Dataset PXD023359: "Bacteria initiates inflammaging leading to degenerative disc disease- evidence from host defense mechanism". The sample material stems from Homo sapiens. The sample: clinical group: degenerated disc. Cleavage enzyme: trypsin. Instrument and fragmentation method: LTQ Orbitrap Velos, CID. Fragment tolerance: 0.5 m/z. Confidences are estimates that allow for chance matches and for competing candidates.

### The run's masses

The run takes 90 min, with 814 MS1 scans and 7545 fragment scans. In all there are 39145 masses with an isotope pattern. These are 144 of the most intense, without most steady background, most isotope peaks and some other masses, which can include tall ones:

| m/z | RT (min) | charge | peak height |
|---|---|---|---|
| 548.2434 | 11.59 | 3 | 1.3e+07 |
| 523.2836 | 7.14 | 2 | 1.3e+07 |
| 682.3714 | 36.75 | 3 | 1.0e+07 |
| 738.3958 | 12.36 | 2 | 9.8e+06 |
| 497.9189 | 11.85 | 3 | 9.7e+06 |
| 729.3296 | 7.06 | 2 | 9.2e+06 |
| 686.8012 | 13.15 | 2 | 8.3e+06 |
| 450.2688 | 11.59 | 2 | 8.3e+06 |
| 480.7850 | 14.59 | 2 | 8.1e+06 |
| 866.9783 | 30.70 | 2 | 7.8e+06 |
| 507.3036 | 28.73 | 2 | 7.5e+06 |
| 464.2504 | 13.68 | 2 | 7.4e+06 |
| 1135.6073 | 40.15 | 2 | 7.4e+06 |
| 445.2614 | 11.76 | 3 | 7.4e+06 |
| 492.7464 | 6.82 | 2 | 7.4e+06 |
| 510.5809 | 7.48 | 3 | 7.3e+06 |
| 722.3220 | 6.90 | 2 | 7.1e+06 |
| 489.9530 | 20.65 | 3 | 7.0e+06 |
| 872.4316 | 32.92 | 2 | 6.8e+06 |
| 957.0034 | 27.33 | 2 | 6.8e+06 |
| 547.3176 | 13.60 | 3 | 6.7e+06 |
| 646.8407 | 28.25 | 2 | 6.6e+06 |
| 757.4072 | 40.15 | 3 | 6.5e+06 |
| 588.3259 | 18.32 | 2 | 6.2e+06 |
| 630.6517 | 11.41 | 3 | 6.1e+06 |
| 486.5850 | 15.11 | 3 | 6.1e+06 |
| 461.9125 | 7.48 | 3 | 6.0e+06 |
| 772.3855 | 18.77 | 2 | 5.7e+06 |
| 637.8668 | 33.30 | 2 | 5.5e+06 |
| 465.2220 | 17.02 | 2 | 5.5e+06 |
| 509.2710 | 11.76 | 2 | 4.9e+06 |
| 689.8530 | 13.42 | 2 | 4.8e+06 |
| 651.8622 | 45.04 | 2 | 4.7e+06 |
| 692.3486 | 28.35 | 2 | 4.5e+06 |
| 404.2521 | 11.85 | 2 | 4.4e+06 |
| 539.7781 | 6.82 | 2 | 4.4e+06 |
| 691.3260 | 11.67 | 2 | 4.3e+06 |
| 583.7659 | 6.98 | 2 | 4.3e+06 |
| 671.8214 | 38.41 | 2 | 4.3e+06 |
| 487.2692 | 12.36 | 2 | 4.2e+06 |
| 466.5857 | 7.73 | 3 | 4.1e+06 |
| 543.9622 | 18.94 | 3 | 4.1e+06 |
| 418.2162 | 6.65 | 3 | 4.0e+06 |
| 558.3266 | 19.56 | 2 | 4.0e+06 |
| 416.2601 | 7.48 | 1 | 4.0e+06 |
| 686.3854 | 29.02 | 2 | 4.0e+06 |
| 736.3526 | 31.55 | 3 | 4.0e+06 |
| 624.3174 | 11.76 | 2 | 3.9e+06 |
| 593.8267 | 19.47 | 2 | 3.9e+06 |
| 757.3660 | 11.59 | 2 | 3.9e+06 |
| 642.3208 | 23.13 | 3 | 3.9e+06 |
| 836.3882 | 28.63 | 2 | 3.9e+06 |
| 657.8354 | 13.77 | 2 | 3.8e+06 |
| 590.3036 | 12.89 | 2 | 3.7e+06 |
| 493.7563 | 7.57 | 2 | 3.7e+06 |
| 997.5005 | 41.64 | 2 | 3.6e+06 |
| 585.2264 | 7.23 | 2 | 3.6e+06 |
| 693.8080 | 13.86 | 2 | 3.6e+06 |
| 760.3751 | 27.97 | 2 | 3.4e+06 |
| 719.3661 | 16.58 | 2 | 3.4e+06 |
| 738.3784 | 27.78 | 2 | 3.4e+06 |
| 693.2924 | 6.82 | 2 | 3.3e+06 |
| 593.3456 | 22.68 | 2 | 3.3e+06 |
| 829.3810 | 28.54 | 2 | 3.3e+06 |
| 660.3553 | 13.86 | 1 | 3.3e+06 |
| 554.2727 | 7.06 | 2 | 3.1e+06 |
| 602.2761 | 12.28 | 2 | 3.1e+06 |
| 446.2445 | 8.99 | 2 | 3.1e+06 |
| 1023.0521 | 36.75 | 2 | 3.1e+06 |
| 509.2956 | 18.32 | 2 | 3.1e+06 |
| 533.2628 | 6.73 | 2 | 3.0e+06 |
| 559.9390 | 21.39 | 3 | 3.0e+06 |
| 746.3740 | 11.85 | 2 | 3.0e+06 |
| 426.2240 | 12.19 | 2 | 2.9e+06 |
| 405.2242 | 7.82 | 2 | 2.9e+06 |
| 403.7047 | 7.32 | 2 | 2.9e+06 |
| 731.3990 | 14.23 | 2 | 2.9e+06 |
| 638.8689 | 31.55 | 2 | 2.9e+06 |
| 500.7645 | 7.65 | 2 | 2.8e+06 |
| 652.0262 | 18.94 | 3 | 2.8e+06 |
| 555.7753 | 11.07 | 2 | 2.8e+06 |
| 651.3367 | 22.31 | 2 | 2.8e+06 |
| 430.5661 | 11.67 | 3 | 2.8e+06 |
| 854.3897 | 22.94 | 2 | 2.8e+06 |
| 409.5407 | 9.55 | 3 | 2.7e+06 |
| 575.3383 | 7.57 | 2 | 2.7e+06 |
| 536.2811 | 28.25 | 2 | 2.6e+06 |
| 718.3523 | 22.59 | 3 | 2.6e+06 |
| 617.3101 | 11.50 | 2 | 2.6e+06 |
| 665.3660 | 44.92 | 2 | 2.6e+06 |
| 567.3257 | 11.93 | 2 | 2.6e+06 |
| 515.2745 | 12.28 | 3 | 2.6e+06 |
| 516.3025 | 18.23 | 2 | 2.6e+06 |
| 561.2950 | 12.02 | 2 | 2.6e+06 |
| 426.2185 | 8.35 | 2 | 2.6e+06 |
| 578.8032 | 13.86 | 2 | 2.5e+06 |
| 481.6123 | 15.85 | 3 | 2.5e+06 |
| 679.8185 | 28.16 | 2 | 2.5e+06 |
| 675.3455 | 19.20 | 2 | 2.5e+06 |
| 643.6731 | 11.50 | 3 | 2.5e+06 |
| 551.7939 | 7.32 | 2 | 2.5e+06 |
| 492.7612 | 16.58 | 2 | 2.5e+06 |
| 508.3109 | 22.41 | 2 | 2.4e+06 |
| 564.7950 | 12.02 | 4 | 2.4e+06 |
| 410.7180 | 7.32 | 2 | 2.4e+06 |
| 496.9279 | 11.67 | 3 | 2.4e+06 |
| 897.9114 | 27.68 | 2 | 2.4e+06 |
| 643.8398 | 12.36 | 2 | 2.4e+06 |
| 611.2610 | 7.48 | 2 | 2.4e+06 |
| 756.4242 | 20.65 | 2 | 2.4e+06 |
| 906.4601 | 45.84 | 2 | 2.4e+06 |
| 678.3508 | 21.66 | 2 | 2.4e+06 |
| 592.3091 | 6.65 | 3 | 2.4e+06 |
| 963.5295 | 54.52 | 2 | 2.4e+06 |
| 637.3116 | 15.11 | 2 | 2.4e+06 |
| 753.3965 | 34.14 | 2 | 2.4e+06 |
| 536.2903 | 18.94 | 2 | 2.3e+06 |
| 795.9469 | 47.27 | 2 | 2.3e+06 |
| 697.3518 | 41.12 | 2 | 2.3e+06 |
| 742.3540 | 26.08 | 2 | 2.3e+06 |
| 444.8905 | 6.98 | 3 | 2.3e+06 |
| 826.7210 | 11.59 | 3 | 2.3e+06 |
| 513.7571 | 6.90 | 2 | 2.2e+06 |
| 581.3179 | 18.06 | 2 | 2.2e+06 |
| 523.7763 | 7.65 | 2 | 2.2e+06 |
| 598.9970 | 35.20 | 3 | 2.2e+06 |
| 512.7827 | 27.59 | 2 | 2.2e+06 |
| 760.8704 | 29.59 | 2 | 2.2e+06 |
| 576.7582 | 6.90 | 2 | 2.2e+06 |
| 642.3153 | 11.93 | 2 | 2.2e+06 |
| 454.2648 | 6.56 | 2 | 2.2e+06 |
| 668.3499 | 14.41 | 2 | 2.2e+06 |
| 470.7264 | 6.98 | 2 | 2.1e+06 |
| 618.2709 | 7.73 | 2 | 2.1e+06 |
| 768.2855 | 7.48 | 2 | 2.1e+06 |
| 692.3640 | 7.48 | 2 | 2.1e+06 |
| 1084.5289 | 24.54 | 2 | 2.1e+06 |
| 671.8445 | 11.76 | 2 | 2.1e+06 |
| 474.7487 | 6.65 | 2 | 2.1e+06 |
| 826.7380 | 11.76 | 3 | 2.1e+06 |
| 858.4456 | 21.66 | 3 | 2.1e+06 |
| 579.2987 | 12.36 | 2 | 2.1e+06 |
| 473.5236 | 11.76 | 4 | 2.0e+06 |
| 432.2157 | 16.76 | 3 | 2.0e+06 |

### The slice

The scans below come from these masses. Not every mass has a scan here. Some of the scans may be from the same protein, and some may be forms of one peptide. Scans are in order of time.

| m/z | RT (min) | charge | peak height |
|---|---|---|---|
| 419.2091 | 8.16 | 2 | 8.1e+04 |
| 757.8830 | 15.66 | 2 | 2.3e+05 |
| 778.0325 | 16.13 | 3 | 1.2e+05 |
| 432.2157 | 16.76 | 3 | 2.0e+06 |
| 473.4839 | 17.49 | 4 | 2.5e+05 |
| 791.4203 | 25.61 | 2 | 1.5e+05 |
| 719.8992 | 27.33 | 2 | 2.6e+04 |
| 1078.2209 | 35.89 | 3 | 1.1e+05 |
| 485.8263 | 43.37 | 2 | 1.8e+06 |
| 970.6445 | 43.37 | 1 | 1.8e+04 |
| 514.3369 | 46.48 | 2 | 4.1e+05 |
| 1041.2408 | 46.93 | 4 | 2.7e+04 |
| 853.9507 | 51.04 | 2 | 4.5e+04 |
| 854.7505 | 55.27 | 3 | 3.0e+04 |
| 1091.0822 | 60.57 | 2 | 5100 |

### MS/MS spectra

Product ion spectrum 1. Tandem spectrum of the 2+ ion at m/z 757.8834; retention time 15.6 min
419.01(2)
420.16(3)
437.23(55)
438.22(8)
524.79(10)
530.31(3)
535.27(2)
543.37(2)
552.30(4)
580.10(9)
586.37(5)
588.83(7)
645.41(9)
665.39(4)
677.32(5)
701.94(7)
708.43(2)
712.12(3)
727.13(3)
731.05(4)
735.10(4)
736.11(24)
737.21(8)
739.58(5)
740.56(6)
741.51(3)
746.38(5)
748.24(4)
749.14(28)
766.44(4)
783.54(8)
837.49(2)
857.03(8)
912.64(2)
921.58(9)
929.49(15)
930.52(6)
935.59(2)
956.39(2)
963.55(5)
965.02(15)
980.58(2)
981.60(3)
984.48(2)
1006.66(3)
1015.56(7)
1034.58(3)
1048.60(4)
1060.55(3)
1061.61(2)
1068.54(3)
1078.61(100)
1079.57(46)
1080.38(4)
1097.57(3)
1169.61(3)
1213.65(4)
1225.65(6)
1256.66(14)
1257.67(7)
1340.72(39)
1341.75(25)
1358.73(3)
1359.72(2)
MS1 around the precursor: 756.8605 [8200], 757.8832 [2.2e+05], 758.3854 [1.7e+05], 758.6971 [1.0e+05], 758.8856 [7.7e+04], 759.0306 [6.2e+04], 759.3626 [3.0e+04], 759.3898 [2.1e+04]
Candidates:
* (cam)-AISTRYTLDFDR (prob. 0.75)
From: Aggrecan core protein (ACAN, P16112), if the peptide is right
Labelled peaks:
437.23,y3
552.30,y4
665.39,y5
766.44,y6
929.49,y7
543.37,y8++
586.37,b5
963.55,b8
1078.61,b9
1225.65,b10
1340.72,b11
420.16,y3-NH3
535.27,y4-NH3
1068.54,y8-NH3
1169.61,y9-NH3
1256.66,y10-NH3
1060.55,b9-H2O
935.59,a8
749.14,precursor-H2O++
438.22,y3 isotope
930.52,y7 isotope
1079.57,b9 isotope
1257.67,y10-NH3 isotope
1341.75,b11 isotope

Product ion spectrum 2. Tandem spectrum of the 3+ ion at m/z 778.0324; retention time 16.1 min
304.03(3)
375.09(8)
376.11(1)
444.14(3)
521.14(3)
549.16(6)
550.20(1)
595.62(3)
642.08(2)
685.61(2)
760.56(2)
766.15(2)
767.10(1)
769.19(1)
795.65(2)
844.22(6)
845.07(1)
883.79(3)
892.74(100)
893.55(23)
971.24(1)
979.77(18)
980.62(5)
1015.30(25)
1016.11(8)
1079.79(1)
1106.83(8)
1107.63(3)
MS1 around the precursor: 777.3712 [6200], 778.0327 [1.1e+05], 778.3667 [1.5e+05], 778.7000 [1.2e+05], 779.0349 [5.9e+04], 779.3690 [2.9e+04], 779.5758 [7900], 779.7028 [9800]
Candidates: unassigned

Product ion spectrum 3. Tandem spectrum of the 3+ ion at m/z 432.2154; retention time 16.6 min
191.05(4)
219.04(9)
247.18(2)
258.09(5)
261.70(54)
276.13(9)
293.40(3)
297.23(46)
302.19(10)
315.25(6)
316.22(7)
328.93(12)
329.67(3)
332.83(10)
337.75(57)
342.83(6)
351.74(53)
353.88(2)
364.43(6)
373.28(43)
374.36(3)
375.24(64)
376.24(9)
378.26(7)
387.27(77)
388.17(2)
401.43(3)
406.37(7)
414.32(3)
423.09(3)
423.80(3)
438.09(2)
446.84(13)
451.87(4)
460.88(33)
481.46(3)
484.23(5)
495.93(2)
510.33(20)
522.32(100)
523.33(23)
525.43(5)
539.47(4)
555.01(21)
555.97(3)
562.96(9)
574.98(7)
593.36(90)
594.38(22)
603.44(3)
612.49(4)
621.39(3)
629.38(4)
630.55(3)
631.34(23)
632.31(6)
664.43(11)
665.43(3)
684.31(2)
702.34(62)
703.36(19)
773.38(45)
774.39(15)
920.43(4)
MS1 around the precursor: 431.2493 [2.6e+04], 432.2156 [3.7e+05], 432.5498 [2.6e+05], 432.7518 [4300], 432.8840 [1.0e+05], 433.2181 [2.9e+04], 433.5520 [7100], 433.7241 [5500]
Candidates:
* ASSM(ox)RE(me)DLVEK (prob. 0.70)
* ASSM(ox)R(me)EDLVEK (prob. 0.15)
Positional isomers that this scan does not fully resolve.
From: Pericentriolar material 1 protein (PCM1, Q15154)
Labelled peaks (best match):
276.13,y2
375.24,y3
302.19,y5++
525.43,y8++
612.49,y10++
920.43,b8
460.88,b8++
510.33,b9++
574.98,b10++
337.75,b6-H2O++
376.24,y3 isotope

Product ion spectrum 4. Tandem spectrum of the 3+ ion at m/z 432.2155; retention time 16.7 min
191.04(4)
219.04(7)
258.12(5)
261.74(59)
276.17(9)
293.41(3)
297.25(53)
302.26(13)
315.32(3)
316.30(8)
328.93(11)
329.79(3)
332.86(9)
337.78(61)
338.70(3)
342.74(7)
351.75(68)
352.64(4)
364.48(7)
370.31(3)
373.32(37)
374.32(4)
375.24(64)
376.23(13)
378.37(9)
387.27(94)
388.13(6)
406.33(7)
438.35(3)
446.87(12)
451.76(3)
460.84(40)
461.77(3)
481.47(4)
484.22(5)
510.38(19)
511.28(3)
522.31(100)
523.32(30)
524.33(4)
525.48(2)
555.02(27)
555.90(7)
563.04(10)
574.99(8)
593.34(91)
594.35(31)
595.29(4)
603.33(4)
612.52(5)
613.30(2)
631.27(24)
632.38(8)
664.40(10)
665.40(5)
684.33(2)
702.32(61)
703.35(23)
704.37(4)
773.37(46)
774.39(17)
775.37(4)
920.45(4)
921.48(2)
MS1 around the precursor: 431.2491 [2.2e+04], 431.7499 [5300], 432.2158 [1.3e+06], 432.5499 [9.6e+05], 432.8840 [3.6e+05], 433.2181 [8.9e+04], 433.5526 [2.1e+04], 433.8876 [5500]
Candidates:
* ASSM(ox)RE(me)DLVEK (prob. 0.60)
* ASSM(ox)R(me)EDLVEK (prob. 0.20)
Positional isomers that this scan does not fully resolve.
From: Pericentriolar material 1 protein (PCM1, Q15154), if the peptide is right
Labelled peaks (best match):
276.17,y2
375.24,y3
603.33,y5
302.26,y5++
612.52,y10++
920.45,b8
460.84,b8++
510.38,b9++
574.99,b10++
258.12,y2-H2O
337.78,b6-H2O++
376.23,y3 isotope
921.48,b8 isotope

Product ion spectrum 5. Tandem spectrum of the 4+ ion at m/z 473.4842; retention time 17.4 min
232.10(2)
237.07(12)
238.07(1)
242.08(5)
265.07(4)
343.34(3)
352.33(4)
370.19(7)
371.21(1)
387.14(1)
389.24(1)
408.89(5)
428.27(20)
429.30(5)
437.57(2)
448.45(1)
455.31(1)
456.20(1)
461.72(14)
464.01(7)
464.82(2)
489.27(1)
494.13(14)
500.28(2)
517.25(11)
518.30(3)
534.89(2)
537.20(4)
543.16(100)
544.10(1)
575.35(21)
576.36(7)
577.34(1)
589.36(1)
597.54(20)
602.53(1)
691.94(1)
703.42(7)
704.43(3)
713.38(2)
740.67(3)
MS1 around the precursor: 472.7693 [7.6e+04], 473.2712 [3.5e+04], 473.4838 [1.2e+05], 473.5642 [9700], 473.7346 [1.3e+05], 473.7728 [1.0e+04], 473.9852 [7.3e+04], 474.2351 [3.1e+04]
Candidates: none found

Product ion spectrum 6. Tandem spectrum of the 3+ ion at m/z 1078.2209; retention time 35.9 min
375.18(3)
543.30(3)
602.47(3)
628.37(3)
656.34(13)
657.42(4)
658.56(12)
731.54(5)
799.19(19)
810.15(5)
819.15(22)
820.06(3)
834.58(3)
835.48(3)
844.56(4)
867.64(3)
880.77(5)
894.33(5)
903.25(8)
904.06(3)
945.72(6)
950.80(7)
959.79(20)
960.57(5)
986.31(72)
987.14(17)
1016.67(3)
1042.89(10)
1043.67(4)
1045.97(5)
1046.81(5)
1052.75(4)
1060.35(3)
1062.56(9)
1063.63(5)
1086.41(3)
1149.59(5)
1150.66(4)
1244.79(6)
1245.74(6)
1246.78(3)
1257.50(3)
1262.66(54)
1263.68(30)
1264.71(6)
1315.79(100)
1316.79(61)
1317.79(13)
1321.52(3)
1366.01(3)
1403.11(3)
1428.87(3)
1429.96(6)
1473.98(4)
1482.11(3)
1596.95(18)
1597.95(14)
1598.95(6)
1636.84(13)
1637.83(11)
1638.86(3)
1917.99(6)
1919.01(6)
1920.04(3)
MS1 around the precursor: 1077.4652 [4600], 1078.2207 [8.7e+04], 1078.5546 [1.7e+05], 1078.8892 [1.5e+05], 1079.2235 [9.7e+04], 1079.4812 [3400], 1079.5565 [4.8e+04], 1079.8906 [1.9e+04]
Candidates:
* (cam)-VNSAYQDKVSLPNYPAIPSDATLEVQSLR (prob. 0.60)
From: Aggrecan core protein (ACAN, P16112), if the peptide is right
Labelled peaks:
375.18,y3
602.47,y5
731.54,y6
844.56,y7
945.72,y8
1016.67,y9
1315.79,y12
658.56,y12++
1428.87,y13
1596.95,y15
799.19,y15++
986.31,y18++
1321.52,y24++
1062.56,b9
1149.59,b10
1262.66,b11
1636.84,b14
819.15,b14++
867.64,b15++
903.25,b16++
1917.99,b17
959.79,b17++
1366.01,b25++
1042.89,y19++ or b19-H2O++
1063.63,b9 isotope
1150.66,b10 isotope
1263.68,b11 isotope
1316.79,y12 isotope
1597.95,y15 isotope
1637.83,b14 isotope
1919.01,b17 isotope

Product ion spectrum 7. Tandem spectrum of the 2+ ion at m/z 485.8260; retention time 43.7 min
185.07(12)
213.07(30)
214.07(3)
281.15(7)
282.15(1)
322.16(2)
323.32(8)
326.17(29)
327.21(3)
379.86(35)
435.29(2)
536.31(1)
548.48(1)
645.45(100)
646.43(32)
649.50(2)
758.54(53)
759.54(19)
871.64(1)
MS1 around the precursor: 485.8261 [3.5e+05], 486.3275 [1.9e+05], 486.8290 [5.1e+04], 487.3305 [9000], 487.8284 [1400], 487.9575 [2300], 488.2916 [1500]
Candidates:
* VLLPLIFR (prob. 0.99)
From: Band 3 anion transport protein (SLC4A1, P02730)
Labelled peaks:
322.16,y2
435.29,y3
645.45,y5
323.32,y5++
758.54,y6
379.86,y6++
871.64,y7
213.07,b2
326.17,b3
536.31,b5
649.50,b6
185.07,a2
646.43,y5 isotope
759.54,y6 isotope

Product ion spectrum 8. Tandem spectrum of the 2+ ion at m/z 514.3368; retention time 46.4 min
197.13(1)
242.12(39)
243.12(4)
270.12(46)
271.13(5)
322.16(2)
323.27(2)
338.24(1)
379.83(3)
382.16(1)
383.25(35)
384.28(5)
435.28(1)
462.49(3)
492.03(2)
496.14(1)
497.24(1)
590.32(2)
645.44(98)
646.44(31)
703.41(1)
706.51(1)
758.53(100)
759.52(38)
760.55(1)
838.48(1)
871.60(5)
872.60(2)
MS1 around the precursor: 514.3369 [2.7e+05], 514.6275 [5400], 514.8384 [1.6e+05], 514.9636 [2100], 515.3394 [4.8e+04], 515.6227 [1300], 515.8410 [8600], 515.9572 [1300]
Relative to scan 7, this peptide measures about 57.02 Da heavier. Shared peaks include scan 7's y2, y3, y5, y5++, y6, y6++ and y7. Shifted by that mass: scan 7's b2 to 270.12, b3 to 383.25, b6 to 706.51.
Candidates:
* (cam)-VLLPLIFR (prob. 0.80)
From: Band 3 anion transport protein (SLC4A1, P02730), if the peptide is right
Labelled peaks:
322.16,y2
435.28,y3
645.44,y5
323.27,y5++
758.53,y6
379.83,y6++
871.60,y7
270.12,b2
383.25,b3
706.51,b6
242.12,a2
384.28,b3 isotope
646.44,y5 isotope
759.52,y6 isotope
872.60,y7 isotope

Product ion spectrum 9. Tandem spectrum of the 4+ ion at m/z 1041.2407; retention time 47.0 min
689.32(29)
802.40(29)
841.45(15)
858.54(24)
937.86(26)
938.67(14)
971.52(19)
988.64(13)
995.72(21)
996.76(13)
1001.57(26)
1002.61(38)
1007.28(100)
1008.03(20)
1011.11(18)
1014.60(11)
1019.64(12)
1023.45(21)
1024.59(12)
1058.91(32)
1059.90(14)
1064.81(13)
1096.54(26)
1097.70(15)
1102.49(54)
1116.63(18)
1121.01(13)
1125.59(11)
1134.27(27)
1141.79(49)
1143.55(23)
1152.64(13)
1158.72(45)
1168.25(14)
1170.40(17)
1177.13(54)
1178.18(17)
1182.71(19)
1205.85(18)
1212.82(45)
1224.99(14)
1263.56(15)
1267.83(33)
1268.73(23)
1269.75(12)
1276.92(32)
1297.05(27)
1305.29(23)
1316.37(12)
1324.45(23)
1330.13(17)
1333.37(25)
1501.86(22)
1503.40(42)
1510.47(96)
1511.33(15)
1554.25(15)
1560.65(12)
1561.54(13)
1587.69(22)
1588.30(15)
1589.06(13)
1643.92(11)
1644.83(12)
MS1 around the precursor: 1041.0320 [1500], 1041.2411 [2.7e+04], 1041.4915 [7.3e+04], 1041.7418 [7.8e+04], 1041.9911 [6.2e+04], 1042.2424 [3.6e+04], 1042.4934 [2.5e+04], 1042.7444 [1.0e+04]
Candidates: unassigned

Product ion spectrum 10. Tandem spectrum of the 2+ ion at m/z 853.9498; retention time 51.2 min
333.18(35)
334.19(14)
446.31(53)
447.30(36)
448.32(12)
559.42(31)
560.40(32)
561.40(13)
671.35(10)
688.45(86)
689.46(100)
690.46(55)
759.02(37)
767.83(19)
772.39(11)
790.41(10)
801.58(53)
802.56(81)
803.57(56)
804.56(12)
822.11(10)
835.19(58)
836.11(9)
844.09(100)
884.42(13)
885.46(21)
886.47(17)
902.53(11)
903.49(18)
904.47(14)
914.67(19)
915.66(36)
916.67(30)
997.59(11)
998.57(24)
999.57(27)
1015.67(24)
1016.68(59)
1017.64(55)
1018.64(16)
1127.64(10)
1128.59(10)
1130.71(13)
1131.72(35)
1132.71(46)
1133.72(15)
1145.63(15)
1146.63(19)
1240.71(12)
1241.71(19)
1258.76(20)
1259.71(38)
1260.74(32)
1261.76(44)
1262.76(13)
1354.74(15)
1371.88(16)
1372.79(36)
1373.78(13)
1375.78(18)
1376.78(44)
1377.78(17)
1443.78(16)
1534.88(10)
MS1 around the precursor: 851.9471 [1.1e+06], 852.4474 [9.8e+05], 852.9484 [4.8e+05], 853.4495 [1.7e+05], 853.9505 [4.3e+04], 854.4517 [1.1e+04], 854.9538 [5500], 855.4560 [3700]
Candidates:
* LKMGMETLLLANEDK as its M+1 isotope (prob. 0.90)
From: Liprin-beta-2 (PPFIBP2, Q8ND30)
Labelled peaks:
689.46,y6
802.56,y7
915.66,y8
1016.68,y9
1145.63,y10
561.40,b5
1130.71,b10
671.35,y6-H2O
1258.76,y11-H2O
999.57,b9-H2O or y9-NH3
844.09,precursor-H2O++

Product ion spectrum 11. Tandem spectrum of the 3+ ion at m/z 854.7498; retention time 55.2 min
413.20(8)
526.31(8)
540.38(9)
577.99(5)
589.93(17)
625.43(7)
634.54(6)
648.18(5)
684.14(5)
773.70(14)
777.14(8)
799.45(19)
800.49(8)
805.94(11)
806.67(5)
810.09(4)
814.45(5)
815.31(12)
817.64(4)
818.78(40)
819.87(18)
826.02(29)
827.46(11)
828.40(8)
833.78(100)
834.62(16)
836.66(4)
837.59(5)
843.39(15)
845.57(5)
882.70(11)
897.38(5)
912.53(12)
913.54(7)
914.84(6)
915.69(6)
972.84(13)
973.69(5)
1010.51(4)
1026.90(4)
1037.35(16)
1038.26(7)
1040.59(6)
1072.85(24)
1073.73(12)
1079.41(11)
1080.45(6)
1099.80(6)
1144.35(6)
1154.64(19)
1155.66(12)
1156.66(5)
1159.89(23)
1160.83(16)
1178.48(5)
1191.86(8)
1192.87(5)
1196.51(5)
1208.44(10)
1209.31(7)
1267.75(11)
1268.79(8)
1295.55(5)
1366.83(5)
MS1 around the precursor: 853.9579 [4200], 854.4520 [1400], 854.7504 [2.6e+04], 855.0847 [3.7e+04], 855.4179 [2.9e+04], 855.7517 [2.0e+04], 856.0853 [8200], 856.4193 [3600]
Candidates: unknown

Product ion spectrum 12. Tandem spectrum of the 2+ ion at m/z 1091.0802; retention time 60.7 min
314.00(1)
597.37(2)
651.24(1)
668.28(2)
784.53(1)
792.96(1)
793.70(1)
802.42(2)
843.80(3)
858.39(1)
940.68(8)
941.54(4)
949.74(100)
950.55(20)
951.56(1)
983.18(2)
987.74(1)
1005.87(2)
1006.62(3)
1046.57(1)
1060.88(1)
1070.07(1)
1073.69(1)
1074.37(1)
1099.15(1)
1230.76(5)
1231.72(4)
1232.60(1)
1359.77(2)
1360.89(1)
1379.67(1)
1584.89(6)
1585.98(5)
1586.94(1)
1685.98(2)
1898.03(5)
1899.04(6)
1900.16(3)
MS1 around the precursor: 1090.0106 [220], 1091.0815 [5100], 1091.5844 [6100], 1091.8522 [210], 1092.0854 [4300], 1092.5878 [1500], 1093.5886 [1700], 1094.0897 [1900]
Candidates:
* (cam)-ILPDTPQEPFALWEILNK (prob. 0.40)
From: Collagen alpha-1(XIV) chain (COL14A1, Q05707), if the peptide is right
Labelled peaks:
1230.76,y10
1584.89,y13
843.80,y14++
1898.03,y16
949.74,y16++
597.37,b5
940.68,y16-H2O++
1231.72,y10 isotope
1585.98,y13 isotope
1899.04,y16 isotope

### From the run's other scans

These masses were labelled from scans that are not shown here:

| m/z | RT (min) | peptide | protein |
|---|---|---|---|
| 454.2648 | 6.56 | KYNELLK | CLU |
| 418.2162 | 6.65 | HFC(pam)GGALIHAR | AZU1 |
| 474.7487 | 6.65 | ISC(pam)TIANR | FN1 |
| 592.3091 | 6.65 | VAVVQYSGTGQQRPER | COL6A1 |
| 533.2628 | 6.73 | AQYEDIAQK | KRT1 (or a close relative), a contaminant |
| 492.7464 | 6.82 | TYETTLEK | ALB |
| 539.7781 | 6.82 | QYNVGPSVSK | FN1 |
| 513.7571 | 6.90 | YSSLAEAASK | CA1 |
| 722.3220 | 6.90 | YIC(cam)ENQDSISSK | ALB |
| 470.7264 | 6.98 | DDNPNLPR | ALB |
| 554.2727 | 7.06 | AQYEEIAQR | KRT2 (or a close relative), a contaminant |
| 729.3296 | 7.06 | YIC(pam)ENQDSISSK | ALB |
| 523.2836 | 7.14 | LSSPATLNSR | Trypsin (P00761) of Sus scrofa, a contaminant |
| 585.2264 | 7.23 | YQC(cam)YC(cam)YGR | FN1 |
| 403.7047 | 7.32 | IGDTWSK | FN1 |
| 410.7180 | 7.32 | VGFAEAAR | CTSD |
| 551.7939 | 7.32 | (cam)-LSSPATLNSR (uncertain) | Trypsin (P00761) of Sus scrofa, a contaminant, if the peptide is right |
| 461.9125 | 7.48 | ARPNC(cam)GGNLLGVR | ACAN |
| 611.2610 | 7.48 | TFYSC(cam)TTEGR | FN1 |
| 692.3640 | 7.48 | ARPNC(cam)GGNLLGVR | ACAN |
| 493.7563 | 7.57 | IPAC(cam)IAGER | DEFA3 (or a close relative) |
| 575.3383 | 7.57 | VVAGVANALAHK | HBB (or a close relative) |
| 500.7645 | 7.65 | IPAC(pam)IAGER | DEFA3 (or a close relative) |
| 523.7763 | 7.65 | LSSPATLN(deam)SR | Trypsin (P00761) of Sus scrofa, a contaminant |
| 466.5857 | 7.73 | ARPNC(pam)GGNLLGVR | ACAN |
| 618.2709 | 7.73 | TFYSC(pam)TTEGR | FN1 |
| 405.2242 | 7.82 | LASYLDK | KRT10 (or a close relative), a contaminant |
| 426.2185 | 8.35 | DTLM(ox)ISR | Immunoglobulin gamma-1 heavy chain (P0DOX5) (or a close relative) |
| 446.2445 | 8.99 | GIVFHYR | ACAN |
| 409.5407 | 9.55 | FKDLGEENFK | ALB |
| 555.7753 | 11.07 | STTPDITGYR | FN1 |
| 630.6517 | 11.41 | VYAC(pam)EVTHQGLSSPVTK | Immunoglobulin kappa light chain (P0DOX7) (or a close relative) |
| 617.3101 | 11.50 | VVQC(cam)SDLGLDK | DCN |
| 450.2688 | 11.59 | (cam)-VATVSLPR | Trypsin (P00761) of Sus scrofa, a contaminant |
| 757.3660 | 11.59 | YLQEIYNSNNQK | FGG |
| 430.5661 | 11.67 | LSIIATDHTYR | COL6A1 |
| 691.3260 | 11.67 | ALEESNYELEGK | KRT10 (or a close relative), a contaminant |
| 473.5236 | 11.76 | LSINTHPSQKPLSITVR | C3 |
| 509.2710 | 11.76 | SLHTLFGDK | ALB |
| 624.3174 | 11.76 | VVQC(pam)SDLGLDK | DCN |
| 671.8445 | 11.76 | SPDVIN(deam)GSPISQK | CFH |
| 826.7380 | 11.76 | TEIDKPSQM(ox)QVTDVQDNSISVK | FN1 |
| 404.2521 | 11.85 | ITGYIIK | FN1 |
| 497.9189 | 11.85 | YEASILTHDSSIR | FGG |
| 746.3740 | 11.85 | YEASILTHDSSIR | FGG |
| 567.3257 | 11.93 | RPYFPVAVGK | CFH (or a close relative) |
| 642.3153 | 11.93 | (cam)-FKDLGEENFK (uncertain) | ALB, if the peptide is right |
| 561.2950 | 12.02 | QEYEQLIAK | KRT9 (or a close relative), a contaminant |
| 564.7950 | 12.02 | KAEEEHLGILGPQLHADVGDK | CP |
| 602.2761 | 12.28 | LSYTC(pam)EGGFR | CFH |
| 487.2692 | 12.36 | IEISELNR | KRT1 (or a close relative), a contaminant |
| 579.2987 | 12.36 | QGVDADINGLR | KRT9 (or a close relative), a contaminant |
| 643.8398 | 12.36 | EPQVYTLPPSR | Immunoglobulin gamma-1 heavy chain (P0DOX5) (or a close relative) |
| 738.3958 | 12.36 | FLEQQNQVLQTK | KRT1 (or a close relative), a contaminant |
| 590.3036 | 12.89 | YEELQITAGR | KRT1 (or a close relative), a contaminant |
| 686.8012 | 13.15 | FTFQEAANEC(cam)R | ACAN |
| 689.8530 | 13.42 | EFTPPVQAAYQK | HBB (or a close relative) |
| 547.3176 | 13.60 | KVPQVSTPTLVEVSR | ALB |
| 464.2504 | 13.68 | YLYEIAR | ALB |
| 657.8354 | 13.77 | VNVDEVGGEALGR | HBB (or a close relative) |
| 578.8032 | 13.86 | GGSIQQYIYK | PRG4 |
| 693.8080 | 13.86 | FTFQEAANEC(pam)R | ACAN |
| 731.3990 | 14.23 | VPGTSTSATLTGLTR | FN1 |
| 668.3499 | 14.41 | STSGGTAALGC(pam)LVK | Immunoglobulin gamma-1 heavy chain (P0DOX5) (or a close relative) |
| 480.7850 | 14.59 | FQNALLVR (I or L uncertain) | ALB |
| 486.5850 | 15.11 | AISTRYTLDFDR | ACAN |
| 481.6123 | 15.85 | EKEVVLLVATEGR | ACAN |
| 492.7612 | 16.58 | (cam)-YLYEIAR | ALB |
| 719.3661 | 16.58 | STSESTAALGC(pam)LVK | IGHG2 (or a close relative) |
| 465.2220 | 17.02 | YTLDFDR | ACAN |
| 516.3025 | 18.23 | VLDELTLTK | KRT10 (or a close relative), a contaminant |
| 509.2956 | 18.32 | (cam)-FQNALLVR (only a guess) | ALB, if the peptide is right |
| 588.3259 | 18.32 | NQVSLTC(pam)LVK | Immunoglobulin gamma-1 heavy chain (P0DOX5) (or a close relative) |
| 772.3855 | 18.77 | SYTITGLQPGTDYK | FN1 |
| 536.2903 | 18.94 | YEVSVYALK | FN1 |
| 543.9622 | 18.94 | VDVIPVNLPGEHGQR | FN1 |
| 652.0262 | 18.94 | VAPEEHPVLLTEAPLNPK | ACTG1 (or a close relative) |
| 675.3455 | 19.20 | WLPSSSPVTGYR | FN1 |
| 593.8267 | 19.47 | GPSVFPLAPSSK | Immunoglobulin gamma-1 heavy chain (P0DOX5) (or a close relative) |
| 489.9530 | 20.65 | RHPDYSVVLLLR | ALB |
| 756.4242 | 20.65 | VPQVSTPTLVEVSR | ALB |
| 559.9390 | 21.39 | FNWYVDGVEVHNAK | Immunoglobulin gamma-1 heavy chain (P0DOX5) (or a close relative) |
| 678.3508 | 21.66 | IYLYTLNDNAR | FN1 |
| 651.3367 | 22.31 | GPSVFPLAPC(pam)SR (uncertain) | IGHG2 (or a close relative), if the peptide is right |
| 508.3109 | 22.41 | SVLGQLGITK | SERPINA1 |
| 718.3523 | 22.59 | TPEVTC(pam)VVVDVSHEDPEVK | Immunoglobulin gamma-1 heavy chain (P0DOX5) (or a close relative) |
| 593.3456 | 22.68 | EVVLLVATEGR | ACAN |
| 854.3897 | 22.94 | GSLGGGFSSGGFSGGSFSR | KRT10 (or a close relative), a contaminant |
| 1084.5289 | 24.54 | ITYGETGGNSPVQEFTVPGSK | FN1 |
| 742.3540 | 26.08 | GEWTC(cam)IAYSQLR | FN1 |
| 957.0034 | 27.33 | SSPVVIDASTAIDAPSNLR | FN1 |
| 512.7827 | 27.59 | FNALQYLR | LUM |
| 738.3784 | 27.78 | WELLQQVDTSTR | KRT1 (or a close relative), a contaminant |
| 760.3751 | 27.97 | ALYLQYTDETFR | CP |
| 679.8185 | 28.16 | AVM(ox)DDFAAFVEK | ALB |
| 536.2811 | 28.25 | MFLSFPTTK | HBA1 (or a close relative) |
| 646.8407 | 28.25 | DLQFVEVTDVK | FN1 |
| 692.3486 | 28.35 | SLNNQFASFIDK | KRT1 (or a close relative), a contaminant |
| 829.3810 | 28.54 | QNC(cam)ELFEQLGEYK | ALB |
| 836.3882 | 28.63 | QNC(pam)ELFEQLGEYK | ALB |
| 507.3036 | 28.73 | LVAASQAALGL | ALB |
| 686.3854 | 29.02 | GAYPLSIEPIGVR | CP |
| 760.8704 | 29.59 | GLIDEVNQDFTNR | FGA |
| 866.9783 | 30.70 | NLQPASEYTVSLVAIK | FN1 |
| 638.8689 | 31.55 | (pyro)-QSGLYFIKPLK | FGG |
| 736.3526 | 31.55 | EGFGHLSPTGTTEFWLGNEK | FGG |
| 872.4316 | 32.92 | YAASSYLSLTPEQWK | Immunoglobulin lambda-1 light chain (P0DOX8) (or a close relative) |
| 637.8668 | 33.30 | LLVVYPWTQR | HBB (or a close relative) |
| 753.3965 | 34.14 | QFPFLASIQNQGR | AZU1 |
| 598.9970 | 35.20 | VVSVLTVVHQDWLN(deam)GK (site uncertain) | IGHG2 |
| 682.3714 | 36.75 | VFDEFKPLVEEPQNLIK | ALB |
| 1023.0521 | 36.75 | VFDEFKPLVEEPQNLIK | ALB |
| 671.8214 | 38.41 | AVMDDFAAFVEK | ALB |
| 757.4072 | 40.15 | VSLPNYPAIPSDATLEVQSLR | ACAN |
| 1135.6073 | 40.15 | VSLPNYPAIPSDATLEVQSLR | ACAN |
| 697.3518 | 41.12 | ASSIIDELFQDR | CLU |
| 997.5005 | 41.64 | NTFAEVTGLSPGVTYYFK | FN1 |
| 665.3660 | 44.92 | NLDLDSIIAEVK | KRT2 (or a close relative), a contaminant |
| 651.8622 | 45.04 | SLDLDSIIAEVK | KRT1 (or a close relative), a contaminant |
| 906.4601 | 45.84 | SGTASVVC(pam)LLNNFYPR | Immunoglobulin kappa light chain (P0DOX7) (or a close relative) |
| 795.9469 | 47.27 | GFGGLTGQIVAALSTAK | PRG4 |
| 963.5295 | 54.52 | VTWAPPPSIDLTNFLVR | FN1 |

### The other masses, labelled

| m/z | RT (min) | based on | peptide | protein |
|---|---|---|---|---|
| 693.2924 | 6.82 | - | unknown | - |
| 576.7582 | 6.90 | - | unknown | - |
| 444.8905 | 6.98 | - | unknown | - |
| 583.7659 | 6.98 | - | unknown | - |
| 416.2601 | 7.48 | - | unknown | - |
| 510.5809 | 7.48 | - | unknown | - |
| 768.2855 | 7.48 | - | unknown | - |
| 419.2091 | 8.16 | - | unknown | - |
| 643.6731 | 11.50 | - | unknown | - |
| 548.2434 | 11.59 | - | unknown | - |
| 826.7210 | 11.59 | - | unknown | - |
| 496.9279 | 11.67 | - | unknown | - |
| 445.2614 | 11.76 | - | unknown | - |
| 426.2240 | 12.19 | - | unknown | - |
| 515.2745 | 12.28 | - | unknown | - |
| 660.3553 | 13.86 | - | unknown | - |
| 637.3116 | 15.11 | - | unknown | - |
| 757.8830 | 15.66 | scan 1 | (cam)-AISTRYTLDFDR (uncertain) | ACAN, if the peptide is right |
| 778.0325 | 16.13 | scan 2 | unknown | - |
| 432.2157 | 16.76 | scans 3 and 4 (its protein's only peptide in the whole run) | ASSM(ox)RE(me)DLVEK (site uncertain) | PCM1 (rests on one peptide) |
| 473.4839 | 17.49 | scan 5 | unknown | - |
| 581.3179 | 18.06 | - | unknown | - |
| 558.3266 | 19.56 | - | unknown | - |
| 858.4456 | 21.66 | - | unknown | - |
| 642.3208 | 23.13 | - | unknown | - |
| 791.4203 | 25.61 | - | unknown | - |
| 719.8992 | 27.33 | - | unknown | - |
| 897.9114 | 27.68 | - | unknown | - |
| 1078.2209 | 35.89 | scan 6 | (cam)-VNSAYQDKVSLPNYPAIPSDATLEVQSLR (uncertain) | ACAN, if the peptide is right |
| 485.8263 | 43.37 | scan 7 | VLLPLIFR | SLC4A1 |
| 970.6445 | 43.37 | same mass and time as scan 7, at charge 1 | VLLPLIFR | SLC4A1 |
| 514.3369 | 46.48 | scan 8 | (cam)-VLLPLIFR (uncertain) | SLC4A1, if the peptide is right |
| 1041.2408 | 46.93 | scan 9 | unknown | - |
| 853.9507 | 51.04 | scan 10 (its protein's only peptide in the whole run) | LKMGMETLLLANEDK as its M+1 isotope | PPFIBP2 (rests on one peptide) |
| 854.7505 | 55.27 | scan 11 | unknown | - |
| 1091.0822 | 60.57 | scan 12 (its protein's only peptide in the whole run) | (cam)-ILPDTPQEPFALWEILNK (only a guess) | COL14A1, if the peptide is right (rests on one peptide) |